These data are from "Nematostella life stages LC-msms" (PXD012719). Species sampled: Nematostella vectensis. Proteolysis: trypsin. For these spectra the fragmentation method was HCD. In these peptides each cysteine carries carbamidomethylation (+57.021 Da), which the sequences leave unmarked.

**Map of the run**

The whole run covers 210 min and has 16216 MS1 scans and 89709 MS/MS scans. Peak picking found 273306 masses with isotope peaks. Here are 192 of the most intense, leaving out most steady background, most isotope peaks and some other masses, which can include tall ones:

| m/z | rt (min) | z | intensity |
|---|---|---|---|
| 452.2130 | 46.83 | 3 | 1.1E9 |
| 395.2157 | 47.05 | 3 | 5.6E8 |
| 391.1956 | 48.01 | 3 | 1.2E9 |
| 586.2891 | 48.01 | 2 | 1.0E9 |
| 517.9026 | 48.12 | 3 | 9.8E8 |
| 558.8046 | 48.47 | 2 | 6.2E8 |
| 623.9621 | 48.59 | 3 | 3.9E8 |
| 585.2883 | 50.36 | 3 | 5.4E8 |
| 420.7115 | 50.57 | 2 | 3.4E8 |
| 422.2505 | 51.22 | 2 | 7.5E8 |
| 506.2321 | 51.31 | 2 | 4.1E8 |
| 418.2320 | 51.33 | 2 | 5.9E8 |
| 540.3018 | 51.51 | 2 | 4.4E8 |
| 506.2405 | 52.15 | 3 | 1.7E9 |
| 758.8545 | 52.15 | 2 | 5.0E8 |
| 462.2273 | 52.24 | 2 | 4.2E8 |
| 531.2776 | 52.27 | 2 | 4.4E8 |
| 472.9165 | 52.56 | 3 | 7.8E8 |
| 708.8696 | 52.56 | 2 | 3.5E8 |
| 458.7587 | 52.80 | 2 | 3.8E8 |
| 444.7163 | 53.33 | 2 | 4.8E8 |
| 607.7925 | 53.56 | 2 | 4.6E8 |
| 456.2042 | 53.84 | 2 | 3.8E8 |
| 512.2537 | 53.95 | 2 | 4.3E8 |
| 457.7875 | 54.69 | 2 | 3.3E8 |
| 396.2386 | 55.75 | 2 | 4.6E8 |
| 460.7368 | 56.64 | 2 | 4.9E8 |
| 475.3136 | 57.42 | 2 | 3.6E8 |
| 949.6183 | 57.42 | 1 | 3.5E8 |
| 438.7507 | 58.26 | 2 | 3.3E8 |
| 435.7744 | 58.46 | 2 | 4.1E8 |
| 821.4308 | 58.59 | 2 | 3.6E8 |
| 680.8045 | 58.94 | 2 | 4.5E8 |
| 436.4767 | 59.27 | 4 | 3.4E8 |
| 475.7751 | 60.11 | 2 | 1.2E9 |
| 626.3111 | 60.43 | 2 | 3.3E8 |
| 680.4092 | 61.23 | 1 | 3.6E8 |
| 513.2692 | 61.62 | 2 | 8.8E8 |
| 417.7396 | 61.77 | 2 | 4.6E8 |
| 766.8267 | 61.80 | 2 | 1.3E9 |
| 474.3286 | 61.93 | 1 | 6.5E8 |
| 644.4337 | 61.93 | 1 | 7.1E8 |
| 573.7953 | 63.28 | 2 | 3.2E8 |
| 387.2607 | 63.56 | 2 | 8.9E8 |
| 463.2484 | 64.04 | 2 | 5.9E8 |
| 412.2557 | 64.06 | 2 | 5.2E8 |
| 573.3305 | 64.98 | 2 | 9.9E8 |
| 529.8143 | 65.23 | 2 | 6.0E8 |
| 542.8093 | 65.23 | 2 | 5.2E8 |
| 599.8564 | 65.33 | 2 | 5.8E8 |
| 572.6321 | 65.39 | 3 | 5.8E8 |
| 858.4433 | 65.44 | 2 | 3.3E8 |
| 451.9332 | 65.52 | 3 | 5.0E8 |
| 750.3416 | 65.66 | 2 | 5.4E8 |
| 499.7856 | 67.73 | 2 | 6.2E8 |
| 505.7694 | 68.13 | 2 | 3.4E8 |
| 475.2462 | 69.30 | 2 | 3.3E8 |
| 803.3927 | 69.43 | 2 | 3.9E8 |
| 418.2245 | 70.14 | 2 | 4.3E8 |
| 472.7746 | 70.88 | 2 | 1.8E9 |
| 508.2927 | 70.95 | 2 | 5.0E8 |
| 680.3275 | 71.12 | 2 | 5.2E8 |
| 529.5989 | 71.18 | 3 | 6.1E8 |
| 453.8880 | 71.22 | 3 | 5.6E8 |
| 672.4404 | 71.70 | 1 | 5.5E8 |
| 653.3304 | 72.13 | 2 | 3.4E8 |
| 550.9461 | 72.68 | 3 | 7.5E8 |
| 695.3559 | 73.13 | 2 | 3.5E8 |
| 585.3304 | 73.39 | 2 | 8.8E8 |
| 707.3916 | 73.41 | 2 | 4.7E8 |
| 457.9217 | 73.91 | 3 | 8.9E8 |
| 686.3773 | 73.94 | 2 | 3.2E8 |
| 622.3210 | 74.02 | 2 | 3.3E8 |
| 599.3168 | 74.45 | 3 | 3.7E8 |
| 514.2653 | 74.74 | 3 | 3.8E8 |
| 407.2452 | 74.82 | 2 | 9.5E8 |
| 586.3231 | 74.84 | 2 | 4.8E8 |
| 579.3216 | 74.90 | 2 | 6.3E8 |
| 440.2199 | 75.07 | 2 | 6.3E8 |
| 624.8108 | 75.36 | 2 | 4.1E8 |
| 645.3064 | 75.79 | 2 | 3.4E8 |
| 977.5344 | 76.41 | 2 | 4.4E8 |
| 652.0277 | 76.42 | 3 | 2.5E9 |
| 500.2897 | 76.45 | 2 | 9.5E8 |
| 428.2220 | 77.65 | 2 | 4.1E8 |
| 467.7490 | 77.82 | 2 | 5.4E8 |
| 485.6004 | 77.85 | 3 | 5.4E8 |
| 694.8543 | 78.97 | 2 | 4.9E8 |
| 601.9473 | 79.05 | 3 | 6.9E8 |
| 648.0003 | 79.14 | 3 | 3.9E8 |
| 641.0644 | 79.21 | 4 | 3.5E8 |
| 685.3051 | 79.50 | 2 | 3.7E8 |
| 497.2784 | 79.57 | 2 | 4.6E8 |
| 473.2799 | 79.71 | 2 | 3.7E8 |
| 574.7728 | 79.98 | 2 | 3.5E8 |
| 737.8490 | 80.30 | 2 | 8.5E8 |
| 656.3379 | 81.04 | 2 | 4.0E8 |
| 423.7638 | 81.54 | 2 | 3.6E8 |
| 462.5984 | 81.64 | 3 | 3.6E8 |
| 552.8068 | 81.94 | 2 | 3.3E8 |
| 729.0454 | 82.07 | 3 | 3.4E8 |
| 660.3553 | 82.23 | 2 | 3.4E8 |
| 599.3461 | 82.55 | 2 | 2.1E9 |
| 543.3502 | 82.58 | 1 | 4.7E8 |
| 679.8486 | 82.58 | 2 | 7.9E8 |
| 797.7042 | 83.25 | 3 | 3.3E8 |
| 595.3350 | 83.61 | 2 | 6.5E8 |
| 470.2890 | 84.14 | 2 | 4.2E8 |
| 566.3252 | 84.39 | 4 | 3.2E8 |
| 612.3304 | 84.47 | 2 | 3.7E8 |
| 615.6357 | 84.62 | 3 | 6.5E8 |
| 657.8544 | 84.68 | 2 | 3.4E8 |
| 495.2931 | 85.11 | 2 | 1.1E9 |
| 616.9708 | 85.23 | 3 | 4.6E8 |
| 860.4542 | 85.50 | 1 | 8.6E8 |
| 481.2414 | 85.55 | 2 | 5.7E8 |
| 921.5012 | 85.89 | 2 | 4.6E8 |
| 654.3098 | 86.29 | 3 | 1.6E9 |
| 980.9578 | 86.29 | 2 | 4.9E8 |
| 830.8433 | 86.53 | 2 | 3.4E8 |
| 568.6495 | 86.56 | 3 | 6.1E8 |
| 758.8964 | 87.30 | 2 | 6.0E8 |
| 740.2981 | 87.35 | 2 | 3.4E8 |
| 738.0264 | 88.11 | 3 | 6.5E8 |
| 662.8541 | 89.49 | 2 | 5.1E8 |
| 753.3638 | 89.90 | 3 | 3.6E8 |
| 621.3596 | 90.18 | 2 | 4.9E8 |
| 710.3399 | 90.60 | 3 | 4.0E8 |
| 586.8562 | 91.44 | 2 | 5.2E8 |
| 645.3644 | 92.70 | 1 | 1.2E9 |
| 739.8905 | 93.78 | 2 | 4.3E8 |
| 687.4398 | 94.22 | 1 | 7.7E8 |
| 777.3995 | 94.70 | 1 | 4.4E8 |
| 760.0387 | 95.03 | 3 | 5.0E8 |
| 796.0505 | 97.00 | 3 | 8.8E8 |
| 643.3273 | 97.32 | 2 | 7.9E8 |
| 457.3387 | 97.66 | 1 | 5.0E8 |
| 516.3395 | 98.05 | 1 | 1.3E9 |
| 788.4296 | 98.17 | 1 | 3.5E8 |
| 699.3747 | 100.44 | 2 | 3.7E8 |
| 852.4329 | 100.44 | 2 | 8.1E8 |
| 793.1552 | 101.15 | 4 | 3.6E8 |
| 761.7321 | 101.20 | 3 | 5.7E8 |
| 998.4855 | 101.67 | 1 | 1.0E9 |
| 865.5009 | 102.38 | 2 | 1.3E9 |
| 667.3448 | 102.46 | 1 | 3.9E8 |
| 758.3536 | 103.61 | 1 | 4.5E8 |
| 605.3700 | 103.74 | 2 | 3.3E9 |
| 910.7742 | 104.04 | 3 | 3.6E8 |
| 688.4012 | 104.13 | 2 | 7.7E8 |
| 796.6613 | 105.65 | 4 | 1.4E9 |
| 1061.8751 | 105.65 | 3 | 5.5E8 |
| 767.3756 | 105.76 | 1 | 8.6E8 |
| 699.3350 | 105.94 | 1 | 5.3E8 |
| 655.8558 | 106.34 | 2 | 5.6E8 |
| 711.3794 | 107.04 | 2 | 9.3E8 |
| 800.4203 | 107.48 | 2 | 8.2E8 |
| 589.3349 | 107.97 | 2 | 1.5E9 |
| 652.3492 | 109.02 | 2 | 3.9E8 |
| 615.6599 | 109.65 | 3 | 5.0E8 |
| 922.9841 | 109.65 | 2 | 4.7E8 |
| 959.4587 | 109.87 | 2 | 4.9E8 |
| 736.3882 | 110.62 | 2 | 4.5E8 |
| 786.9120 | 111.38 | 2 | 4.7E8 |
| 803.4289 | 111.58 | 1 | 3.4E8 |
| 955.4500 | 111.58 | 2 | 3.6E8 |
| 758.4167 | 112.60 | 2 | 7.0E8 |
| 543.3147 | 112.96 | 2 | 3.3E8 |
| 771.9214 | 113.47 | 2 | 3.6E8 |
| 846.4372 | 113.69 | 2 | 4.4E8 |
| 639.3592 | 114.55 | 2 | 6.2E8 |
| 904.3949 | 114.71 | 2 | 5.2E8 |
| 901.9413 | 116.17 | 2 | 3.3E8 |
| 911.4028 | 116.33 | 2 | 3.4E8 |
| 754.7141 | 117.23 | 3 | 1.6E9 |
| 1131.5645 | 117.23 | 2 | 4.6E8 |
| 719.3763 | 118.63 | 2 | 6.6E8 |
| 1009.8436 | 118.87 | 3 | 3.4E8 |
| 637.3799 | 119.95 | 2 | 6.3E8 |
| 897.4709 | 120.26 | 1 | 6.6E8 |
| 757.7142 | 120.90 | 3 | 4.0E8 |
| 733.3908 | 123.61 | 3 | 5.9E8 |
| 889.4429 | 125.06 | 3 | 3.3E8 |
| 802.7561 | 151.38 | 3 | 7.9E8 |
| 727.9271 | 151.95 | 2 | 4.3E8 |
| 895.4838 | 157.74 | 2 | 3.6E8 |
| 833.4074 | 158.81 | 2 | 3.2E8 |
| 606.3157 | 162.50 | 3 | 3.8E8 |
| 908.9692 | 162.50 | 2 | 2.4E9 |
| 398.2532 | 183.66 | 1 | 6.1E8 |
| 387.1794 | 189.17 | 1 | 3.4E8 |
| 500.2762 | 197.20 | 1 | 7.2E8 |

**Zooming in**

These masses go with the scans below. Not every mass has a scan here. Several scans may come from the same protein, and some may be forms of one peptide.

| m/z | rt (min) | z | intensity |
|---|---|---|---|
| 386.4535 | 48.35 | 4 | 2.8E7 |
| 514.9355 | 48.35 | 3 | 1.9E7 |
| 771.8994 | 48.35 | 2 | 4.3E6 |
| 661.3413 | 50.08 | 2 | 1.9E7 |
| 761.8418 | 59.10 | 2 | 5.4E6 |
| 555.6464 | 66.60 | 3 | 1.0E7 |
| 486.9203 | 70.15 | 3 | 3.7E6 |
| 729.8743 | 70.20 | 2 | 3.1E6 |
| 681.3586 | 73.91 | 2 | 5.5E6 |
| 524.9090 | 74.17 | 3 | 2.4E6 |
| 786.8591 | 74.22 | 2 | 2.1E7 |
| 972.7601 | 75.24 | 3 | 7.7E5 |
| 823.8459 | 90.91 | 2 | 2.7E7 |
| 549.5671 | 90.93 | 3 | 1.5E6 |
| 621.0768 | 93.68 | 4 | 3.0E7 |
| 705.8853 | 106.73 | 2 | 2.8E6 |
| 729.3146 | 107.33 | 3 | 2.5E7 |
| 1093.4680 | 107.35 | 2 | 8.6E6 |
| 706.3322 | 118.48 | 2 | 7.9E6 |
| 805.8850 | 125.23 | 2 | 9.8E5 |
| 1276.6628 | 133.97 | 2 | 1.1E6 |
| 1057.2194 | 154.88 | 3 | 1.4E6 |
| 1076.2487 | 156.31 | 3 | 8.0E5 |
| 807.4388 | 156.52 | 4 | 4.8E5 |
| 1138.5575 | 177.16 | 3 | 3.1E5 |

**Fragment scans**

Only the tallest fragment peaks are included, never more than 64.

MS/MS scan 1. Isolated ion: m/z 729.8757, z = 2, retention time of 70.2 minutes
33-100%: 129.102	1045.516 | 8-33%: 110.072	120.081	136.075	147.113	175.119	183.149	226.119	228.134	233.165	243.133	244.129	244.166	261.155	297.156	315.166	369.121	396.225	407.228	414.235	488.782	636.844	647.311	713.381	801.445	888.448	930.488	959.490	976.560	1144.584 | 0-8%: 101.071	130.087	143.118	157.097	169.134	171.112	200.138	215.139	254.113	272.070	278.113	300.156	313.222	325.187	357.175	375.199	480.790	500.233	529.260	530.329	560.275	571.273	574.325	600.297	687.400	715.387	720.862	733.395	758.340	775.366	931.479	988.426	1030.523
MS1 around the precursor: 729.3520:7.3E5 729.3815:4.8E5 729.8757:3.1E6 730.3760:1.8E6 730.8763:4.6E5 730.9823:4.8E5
Candidate peptides: {"ADKVDEAAELIER": 0.99}
From: Phospholipid-transporting ATPase (NEMVEDRAFT_v1g10129, A7SJW8)
Matched peaks: y1 = 175.119, b3-H2O = 297.156, b3 = 315.166, b4-H2O = 396.225, b4 = 414.235, b5 = 529.260, y4 = 530.329, y11^2+ = 636.844, y6-NH3 = 713.381, y7 = 801.445, y8 = 930.488, y9 = 1045.516, y10 = 1144.584

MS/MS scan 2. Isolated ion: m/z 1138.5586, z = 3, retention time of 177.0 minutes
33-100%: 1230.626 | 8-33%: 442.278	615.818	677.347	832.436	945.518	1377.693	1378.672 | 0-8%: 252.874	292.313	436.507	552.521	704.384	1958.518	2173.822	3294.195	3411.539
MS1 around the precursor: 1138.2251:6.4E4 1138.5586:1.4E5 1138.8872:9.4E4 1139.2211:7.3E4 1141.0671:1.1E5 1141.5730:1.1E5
Candidate peptides: {"LTYADIILFSTSDTFESMFPGMLENFPGLR via the M+1 peak": 0.60}
From: glutathione transferase (NEMVEDRAFT_v1g236609, A7RT47), if the peptide is right
Matched peaks: y4 = 442.278, y11^2+ = 615.818, b6 = 677.347, y7 = 832.436, y8 = 945.518, y11 = 1230.626, y12 = 1377.693

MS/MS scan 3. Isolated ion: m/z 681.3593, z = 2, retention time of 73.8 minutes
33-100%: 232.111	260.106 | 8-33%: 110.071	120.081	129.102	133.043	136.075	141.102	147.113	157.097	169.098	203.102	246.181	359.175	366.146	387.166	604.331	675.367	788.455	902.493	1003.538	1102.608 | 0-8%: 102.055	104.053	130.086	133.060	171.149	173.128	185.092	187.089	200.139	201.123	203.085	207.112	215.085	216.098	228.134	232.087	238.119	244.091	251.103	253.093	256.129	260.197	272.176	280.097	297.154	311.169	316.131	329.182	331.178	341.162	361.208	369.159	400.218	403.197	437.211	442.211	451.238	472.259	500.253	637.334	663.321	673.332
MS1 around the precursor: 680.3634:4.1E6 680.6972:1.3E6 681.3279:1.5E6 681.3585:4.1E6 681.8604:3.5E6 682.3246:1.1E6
Candidate peptides: {"CVVTNIAGSVDVK": 0.99}
From: Ig-like domain-containing protein (NEMVEDRAFT_v1g80596, A7RGM0)
Matched peaks: y1-H2O = 129.102, y1-NH3 = 130.086, a1 = 133.043, y1 = 147.113, VT-CO internal = 173.128, NI-CO internal = 200.139, VT internal = 201.123, TN internal = 216.098, NI internal = 228.134, a2 = 232.111, y2 = 246.181, b2 = 260.106, y7-H2O^2+ = 329.182, a3 = 331.178, b3-H2O = 341.162, b3 = 359.175, y3 = 361.208, TNIA internal = 400.218, b4-H2O = 442.211, y6 = 604.331, y7 = 675.367, y8 = 788.455, y9 = 902.493, y10 = 1003.538, y11 = 1102.608

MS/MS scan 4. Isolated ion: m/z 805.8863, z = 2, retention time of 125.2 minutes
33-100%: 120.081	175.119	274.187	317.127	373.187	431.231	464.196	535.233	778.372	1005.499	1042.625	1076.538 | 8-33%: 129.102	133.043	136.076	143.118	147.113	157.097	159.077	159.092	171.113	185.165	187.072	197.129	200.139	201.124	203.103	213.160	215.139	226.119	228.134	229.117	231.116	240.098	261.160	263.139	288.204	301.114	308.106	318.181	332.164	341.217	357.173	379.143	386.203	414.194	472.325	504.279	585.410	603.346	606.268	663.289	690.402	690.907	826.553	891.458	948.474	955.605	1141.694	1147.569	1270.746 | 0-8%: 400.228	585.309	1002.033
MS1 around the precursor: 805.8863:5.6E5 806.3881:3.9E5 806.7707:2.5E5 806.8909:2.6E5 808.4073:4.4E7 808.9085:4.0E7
Candidate peptides: {"(+43.01)-LCFAAGGIPYEDVR": 0.90}
From: glutathione transferase (NEMVEDRAFT_v1g236609, A7RT47)
Matched peaks: immonium F = 120.081, a1 = 129.102, immonium C(cam) = 133.043, immonium Y = 136.076, GI-CO internal = 143.118, b1 = 157.097, GI internal = 171.113, y1 = 175.119, GGI internal = 228.134, y2 = 274.187, CF internal = 308.106, b2 = 317.127, CFA internal = 379.143, GIPY internal = 431.231, b3 = 464.196, b4 = 535.233, b5 = 606.268, b6 = 663.289, y6 = 778.372, y7 = 891.458, y8 = 948.474, y9 = 1005.499, y10 = 1076.538, y11 = 1147.569

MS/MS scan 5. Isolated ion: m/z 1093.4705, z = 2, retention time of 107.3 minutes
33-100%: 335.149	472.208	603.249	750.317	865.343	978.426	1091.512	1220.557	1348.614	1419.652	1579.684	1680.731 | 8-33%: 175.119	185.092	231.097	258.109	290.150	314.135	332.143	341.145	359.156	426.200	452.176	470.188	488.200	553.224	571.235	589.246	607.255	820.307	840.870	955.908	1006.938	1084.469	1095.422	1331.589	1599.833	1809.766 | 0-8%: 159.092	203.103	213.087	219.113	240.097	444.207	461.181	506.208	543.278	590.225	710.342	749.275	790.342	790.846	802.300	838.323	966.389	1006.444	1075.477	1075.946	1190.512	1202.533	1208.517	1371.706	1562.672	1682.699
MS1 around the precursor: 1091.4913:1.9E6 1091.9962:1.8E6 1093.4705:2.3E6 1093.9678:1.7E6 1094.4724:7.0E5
Candidate peptides: {"SSTTETCAQELLDFMHCR": 0.99}
From: Ubiquinol-cytochrome C reductase hinge domain-containing protein (NEMVEDRAFT_v1g243558, A7S8G0)
Matched peaks: y1 = 175.119, TT-H2O internal = 185.092, TT internal = 203.103, TE-H2O internal = 213.087, TE internal = 231.097, b3-H2O = 258.109, TTE-H2O internal = 314.135, TTE internal = 332.143, y2 = 335.149, b4-H2O = 359.156, TCAQ internal = 461.181, y3 = 472.208, b5-H2O = 488.200, b5 = 506.208, b6-H2O = 589.246, y4 = 603.249, b6 = 607.255, b7-H2O = 749.275, y5 = 750.317, y12^2+ = 790.342, y12^2+ isotope = 790.846, b8-H2O = 820.307, b8 = 838.323, y13^2+ = 840.870, y6 = 865.343, y15^2+ = 955.908, b9 = 966.389, y7 = 978.426, y16^2+ = 1006.444, y16^2+ isotope = 1006.938, precursor-H2O^2+ = 1084.469, y8 = 1091.512, b10 = 1095.422, b11-H2O = 1190.512, y9-H2O = 1202.533, b11 = 1208.517, y9 = 1220.557, y10-NH3 = 1331.589, y10 = 1348.614, y11 = 1419.652, y12-NH3 = 1562.672, y12 = 1579.684, y13 = 1680.731, y14 = 1809.766

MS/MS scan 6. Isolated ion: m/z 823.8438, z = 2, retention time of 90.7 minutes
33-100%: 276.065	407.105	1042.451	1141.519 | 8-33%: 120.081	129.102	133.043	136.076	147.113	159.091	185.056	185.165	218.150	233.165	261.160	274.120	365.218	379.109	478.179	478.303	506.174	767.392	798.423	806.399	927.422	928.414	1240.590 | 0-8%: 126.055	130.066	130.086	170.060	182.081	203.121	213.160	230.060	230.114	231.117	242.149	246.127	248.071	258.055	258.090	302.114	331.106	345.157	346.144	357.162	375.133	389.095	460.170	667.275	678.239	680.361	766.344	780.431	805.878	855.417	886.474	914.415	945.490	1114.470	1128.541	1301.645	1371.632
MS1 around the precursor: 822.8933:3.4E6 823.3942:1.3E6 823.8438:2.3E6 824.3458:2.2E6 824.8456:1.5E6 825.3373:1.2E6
Candidate peptides: {"CDMVVDCSSDLFAK": 0.99}
From: glutathione transferase (NEMVEDRAFT_v1g236609, A7RT47)
Matched peaks: immonium F = 120.081, y1-H2O = 129.102, y1-NH3 = 130.086, a1 = 133.043, y1 = 147.113, MV-CO internal = 203.121, y2 = 218.150, MV internal = 231.117, LF-CO internal = 233.165, a2 = 248.071, b2-H2O = 258.055, LF internal = 261.160, b2 = 276.065, DMV internal = 346.144, y3 = 365.218, VDC internal = 375.133, a3 = 379.109, b3-H2O = 389.095, b3 = 407.105, a4 = 478.179, y4 = 478.303, b4 = 506.174, y6 = 680.361, y7 = 767.392, y8 = 927.422, y9 = 1042.451, y10 = 1141.519, y11 = 1240.590, y12 = 1371.632

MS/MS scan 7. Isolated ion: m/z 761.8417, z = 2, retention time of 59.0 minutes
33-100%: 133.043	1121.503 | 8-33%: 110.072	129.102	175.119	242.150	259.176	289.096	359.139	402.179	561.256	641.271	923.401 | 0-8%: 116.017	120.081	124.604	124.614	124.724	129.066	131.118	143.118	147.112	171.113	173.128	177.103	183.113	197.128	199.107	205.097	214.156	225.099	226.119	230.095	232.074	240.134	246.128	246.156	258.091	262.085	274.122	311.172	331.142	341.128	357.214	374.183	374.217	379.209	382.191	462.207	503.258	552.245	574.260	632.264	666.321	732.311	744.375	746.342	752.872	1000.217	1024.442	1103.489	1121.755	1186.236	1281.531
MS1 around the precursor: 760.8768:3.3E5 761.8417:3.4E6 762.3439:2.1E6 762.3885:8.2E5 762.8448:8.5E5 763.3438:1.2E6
Candidate peptides: {"AGLCPTCPYEQAR": 0.99}
From: glutathione transferase (NEMVEDRAFT_v1g236609, A7RT47)
Matched peaks: b2 = 129.066, immonium C(cam) = 133.043, GL-CO internal = 143.118, GL internal = 171.113, y1 = 175.119, PT internal = 199.107, a3 = 214.156, CP-CO internal = 230.095, b3 = 242.150, LC-CO internal = 246.128, y2 = 246.156, CP internal = 258.091, TC internal = 262.085, LC internal = 274.122, GLC internal = 331.142, CPT-H2O internal = 341.128, CPT internal = 359.139, a4 = 374.183, y3 = 374.217, y6^2+ = 382.191, b4 = 402.179, y7^2+ = 462.207, y4 = 503.258, y9-H2O^2+ = 552.245, y9^2+ = 561.256, y10-H2O^2+ = 632.264, y10^2+ = 641.271, y5 = 666.321, y6-NH3 = 746.342, y7 = 923.401, y8 = 1024.442, y9-H2O = 1103.489, y9 = 1121.503, y10 = 1281.531

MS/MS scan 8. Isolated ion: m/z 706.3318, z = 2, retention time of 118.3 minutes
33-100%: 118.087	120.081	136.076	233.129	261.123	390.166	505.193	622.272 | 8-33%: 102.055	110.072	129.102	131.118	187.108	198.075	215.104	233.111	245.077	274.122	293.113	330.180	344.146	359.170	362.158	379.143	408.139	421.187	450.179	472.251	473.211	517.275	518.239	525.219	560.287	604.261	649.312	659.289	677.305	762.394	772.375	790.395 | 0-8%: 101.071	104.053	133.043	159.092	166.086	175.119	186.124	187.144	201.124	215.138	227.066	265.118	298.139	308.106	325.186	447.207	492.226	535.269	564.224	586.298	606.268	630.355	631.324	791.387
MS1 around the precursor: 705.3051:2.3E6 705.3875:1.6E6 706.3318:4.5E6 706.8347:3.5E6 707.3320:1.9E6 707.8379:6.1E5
Candidate peptides: {"LCFAAGGIPYEDV": 0.99}
From: glutathione transferase (NEMVEDRAFT_v1g236609, A7RT47)
Matched peaks: immonium E = 102.055, y1 = 118.087, immonium F = 120.081, immonium C(cam) = 133.043, immonium Y = 136.076, y2-H2O = 215.104, y2 = 233.111, b2 = 274.122, GGIP internal = 325.186, y3-H2O = 344.146, y3 = 362.158, CFA internal = 379.143, PYE internal = 390.166, YED internal = 408.139, b3 = 421.187, CFAA internal = 450.179, b4 = 492.226, PYED internal = 505.193, y4 = 525.219, y5-H2O = 604.261, y5 = 622.272, a7 = 649.312, b7-H2O = 659.289, b7 = 677.305, a8 = 762.394, b8-H2O = 772.375, b8 = 790.395

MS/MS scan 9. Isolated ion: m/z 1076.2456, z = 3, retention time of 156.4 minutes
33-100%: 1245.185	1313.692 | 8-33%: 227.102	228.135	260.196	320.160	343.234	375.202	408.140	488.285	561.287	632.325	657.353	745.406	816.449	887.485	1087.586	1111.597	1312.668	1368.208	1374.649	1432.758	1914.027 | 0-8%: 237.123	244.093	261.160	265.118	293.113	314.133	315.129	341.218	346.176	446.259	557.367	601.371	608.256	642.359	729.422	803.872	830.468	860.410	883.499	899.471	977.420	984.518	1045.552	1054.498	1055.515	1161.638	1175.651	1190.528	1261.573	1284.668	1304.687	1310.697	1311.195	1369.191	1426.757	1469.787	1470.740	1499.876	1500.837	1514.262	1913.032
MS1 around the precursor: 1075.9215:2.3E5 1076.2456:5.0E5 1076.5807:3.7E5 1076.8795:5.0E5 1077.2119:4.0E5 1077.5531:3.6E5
Candidate peptides: {"NLFLLGATAIEDKLQEGVPESIAALADADIK via the M+1 peak": 0.95}
From: Phospholipid-transporting ATPase (NEMVEDRAFT_v1g10129, A7SJW8)
Matched peaks: PE internal = 227.102, b2 = 228.135, y2 = 260.196, LF internal = 261.160, PES internal = 314.133, QEG internal = 315.129, b3 = 375.202, y4 = 446.259, b4 = 488.285, y5 = 561.287, b5 = 601.371, y6 = 632.325, y13^2+ = 657.353, b7 = 729.422, y7 = 745.406, y8 = 816.449, b8 = 830.468, b9-H2O = 883.499, y9 = 887.485, y11 = 1087.586, y25^2+ = 1284.668, y26-NH3^2+ = 1304.687, y13 = 1313.692, y15 = 1469.787, b18 = 1913.032, b18 isotope = 1914.027

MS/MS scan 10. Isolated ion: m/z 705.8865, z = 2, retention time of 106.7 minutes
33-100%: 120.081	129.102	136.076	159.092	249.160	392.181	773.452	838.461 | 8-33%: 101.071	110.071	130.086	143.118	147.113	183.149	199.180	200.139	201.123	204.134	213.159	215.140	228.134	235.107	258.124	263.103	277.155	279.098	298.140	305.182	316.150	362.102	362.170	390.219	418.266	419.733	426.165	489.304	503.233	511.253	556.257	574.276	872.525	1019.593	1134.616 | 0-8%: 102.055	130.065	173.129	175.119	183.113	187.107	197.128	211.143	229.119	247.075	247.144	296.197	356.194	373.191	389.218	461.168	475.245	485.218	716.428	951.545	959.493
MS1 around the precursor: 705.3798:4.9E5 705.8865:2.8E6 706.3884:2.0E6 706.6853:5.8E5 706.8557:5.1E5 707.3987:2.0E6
Candidate peptides: {"LYDFVGNIALTGK": 0.99}
From: Phospholipid-transporting ATPase (NEMVEDRAFT_v1g10129, A7SJW8)
Matched peaks: immonium F = 120.081, y1-H2O = 129.102, y1-NH3 = 130.086, immonium Y = 136.076, y1 = 147.113, y2-NH3 = 187.107, LT-H2O internal = 197.128, NI-CO internal = 200.139, y2 = 204.134, LT internal = 215.140, NI internal = 228.134, DF-CO internal = 235.107, FV internal = 247.144, a2 = 249.160, DF internal = 263.103, b2 = 277.155, YD internal = 279.098, y3 = 305.182, GNIA internal = 356.194, DFV internal = 362.170, b3 = 392.181, y4 = 418.266, YDF internal = 426.165, y5 = 489.304, y7 = 716.428, y8 = 773.452, y9 = 872.525, y10 = 1019.593, y11 = 1134.616

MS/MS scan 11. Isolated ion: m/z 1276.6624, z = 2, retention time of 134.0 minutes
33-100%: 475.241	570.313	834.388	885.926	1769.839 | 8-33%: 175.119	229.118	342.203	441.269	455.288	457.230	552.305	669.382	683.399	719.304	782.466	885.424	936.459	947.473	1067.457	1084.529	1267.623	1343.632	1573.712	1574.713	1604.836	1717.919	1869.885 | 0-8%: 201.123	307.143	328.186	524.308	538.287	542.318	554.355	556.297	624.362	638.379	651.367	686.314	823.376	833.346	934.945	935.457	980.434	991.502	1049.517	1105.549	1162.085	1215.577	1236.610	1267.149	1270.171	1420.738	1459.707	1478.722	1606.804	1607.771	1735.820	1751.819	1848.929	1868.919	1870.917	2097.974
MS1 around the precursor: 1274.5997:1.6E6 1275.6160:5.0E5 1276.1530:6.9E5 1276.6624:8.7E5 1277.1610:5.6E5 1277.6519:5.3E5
Candidate peptides: unidentified

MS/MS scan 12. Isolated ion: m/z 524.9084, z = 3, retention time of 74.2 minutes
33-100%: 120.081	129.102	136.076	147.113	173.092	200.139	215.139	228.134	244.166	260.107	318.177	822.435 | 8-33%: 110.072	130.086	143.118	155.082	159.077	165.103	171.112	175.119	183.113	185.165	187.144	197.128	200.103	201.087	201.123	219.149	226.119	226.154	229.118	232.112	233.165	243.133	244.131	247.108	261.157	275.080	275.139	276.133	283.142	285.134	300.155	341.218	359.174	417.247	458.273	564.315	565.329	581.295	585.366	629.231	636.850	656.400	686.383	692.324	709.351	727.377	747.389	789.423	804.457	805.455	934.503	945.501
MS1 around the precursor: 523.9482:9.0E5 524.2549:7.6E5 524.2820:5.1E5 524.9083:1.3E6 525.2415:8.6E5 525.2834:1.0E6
Candidate peptides: {"CNLDGSAQYFVGNK": 0.99}
From: glutathione transferase (NEMVEDRAFT_v1g236609, A7RT47)
Matched peaks: immonium F = 120.081, y1-H2O = 129.102, y1-NH3 = 130.086, immonium Y = 136.076, y1 = 147.113, y2-NH3 = 244.131, y2 = 261.157, b2 = 275.080, y3 = 318.177, y4 = 417.247, y5 = 564.315, b6-H2O = 629.231, y6 = 727.377

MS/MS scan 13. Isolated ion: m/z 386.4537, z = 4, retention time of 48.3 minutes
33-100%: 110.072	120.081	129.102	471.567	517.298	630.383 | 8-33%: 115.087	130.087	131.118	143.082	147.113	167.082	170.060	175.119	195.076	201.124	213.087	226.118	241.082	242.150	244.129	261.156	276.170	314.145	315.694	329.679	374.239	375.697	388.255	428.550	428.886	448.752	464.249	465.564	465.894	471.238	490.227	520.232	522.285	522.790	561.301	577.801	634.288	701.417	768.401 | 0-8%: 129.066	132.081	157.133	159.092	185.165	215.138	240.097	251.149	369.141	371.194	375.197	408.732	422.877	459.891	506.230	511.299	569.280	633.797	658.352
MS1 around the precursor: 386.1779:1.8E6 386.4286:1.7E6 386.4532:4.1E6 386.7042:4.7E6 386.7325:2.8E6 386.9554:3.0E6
Candidate peptides: {"LQEEFKEQHLNK": 0.99}
From: glutathione transferase (NEMVEDRAFT_v1g236609, A7RT47)
Matched peaks: immonium H = 110.072, immonium F = 120.081, y1-H2O = 129.102, y1-NH3 = 130.087, y1 = 147.113, b2 = 242.150, y2-NH3 = 244.129, y2 = 261.156, b3 = 371.194, y3 = 374.239, y6-H2O^2+ = 375.697, y7^2+ = 448.752, y4 = 511.299, y8^2+ = 522.285, y8^2+ isotope = 522.790, y9-H2O^2+ = 577.801, y6 = 768.401

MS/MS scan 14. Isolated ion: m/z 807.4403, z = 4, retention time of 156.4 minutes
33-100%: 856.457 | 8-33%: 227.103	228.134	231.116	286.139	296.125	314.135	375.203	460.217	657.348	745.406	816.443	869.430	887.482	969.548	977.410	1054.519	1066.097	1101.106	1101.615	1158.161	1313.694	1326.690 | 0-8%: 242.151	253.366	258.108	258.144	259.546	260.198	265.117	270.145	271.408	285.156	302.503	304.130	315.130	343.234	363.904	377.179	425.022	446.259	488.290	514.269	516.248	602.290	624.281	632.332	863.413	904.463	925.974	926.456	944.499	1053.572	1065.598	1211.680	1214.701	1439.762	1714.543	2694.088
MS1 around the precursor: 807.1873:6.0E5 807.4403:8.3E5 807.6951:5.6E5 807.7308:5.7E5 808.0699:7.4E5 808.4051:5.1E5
Candidate peptides: {"NLFLLGATAIEDKLQEGVPESIAALADADIK via the M+1 peak": 0.90}
From: Phospholipid-transporting ATPase (NEMVEDRAFT_v1g10129, A7SJW8)
Matched peaks: b2 = 228.134, LGA internal = 242.151, ADA internal = 258.108, y2 = 260.198, EGV internal = 286.139, PES-H2O internal = 296.125, PES internal = 314.135, QEG internal = 315.130, b3 = 375.203, y4 = 446.259, b4 = 488.290, y6 = 632.332, y13^2+ = 657.348, y7 = 745.406, y8 = 816.443, y9 = 887.482, y13 = 1313.694

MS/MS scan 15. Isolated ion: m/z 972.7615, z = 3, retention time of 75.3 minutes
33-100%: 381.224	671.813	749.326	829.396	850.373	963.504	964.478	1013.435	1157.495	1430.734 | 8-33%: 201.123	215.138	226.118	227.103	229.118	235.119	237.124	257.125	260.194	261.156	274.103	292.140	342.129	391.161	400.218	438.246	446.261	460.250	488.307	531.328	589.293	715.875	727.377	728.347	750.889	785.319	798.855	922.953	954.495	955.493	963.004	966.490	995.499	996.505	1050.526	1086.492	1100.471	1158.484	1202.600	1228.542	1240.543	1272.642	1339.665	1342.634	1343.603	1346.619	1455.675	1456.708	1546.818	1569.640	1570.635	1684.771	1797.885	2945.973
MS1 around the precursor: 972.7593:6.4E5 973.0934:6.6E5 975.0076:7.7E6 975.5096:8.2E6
Candidate peptides: {"GDTYTLNIHTTEPEDAGSYTCEAQNK via the M+1 peak": 0.90}
From: Ig-like domain-containing protein (NEMVEDRAFT_v1g80596, A7RGM0)
Matched peaks: y2 = 261.156, b3 = 274.103, PED internal = 342.129, y4 = 460.250, y5 = 589.293, y6 = 749.326, y14^2+ = 785.319, y7 = 850.373, y8 = 1013.435, y9 = 1100.471, y10 = 1157.495, y11 = 1228.542, b12 = 1346.619, y14 = 1569.640, y14 isotope = 1570.635

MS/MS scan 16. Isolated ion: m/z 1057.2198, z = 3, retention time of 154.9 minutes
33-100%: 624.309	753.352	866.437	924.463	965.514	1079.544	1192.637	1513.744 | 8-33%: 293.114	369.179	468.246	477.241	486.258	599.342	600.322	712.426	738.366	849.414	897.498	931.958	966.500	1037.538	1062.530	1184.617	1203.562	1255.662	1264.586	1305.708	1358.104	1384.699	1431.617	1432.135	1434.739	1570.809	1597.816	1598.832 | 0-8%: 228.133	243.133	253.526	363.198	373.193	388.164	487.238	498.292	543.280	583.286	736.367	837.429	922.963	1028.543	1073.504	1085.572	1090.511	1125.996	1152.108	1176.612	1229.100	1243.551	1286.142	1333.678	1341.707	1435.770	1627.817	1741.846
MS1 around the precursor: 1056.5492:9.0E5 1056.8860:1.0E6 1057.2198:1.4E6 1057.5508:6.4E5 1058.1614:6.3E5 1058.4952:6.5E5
Candidate peptides: {"TPTSVIINAMGKEEVYEILNVLEFNSTR via the M+2 peak": 0.99}
From: Phospholipid-transporting ATPase (NEMVEDRAFT_v1g10129, A7SJW8)
Matched peaks: IN internal = 228.133, EI internal = 243.133, YE internal = 293.114, y3 = 363.198, b4-H2O = 369.179, b5-H2O = 468.246, y4 = 477.241, b5 = 486.258, PTSVI internal = 498.292, b6 = 599.342, y5 = 624.309, b7 = 712.426, b14^2+ = 736.367, y6 = 753.352, y7-NH3 = 849.414, y7 = 866.437, b9 = 897.498, b17-H2O^2+ = 922.963, b17^2+ = 931.958, y8 = 965.514, b10 = 1028.543, y9-NH3 = 1062.530, y9 = 1079.544, b11 = 1085.572, y10 = 1192.637, y11 = 1305.708, y23^2+ = 1341.707, y12 = 1434.739, b15 = 1570.809, y13 = 1597.816, y13 isotope = 1598.832

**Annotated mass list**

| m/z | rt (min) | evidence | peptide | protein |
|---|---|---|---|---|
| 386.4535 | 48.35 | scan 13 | LQEEFKEQHLNK | glutathione transferase (A7RT47) |
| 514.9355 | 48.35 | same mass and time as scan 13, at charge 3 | LQEEFKEQHLNK | glutathione transferase (A7RT47) |
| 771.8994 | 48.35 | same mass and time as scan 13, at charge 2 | LQEEFKEQHLNK | glutathione transferase (A7RT47) |
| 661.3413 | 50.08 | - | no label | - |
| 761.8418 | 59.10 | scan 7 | AGLCPTCPYEQAR | glutathione transferase (A7RT47) |
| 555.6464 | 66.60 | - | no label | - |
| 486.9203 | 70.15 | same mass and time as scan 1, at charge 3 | ADKVDEAAELIER | Phospholipid-transporting ATPase (A7SJW8) |
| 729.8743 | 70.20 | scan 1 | ADKVDEAAELIER | Phospholipid-transporting ATPase (A7SJW8) |
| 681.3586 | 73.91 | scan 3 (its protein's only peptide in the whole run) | CVVTNIAGSVDVK | Ig-like domain-containing protein (A7RGM0) (rests on one peptide) |
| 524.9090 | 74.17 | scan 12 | CNLDGSAQYFVGNK | glutathione transferase (A7RT47) |
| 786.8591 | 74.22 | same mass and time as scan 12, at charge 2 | CNLDGSAQYFVGNK | glutathione transferase (A7RT47) |
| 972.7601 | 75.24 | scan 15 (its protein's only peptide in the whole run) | GDTYTLNIHTTEPEDAGSYTCEAQNK via the M+1 peak | Ig-like domain-containing protein (A7RGM0) (rests on one peptide) |
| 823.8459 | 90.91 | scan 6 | CDMVVDCSSDLFAK | glutathione transferase (A7RT47) |
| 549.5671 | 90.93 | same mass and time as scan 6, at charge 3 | CDMVVDCSSDLFAK | glutathione transferase (A7RT47) |
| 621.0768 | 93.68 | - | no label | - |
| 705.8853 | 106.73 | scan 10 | LYDFVGNIALTGK | Phospholipid-transporting ATPase (A7SJW8) |
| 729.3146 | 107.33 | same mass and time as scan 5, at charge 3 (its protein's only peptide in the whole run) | SSTTETCAQELLDFMHCR | Ubiquinol-cytochrome C reductase hinge domain-containing protein (A7S8G0) (rests on one peptide) |
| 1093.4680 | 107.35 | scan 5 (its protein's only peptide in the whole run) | SSTTETCAQELLDFMHCR | Ubiquinol-cytochrome C reductase hinge domain-containing protein (A7S8G0) (rests on one peptide) |
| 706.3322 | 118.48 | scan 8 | LCFAAGGIPYEDV | glutathione transferase (A7RT47) |
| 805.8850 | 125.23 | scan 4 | (+43.01)-LCFAAGGIPYEDVR | glutathione transferase (A7RT47) |
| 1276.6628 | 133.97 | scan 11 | no label | - |
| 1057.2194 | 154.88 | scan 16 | TPTSVIINAMGKEEVYEILNVLEFNSTR via the M+2 peak | Phospholipid-transporting ATPase (A7SJW8) |
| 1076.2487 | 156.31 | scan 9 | NLFLLGATAIEDKLQEGVPESIAALADADIK via the M+1 peak | Phospholipid-transporting ATPase (A7SJW8) |
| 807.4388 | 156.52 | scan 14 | NLFLLGATAIEDKLQEGVPESIAALADADIK via the M+1 peak | Phospholipid-transporting ATPase (A7SJW8) |
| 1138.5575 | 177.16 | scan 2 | LTYADIILFSTSDTFESMFPGMLENFPGLR via the M+1 peak (uncertain) | glutathione transferase (A7RT47), if the peptide is right |

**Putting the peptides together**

- Scans 1, 9, 10, 14 and 16: 4 peptides of Phospholipid-transporting ATPase (NEMVEDRAFT_v1g10129, A7SJW8). These scans cover residues 196-208, 497-524 and 608-651 of its 1060 residues.
- Scans 3 and 15: 2 peptides of Ig-like domain-containing protein (NEMVEDRAFT_v1g80596, A7RGM0). These scans cover residues 144-156 and 579-604 of its 621 residues.
- Scans 4, 6, 7, 8, 12 and 13: 6 peptides of glutathione transferase (NEMVEDRAFT_v1g236609, A7RT47). These scans cover residues 20-33, 77-103, 119-130 and 143-156 of its 208 residues. Scan 2 may belong here too.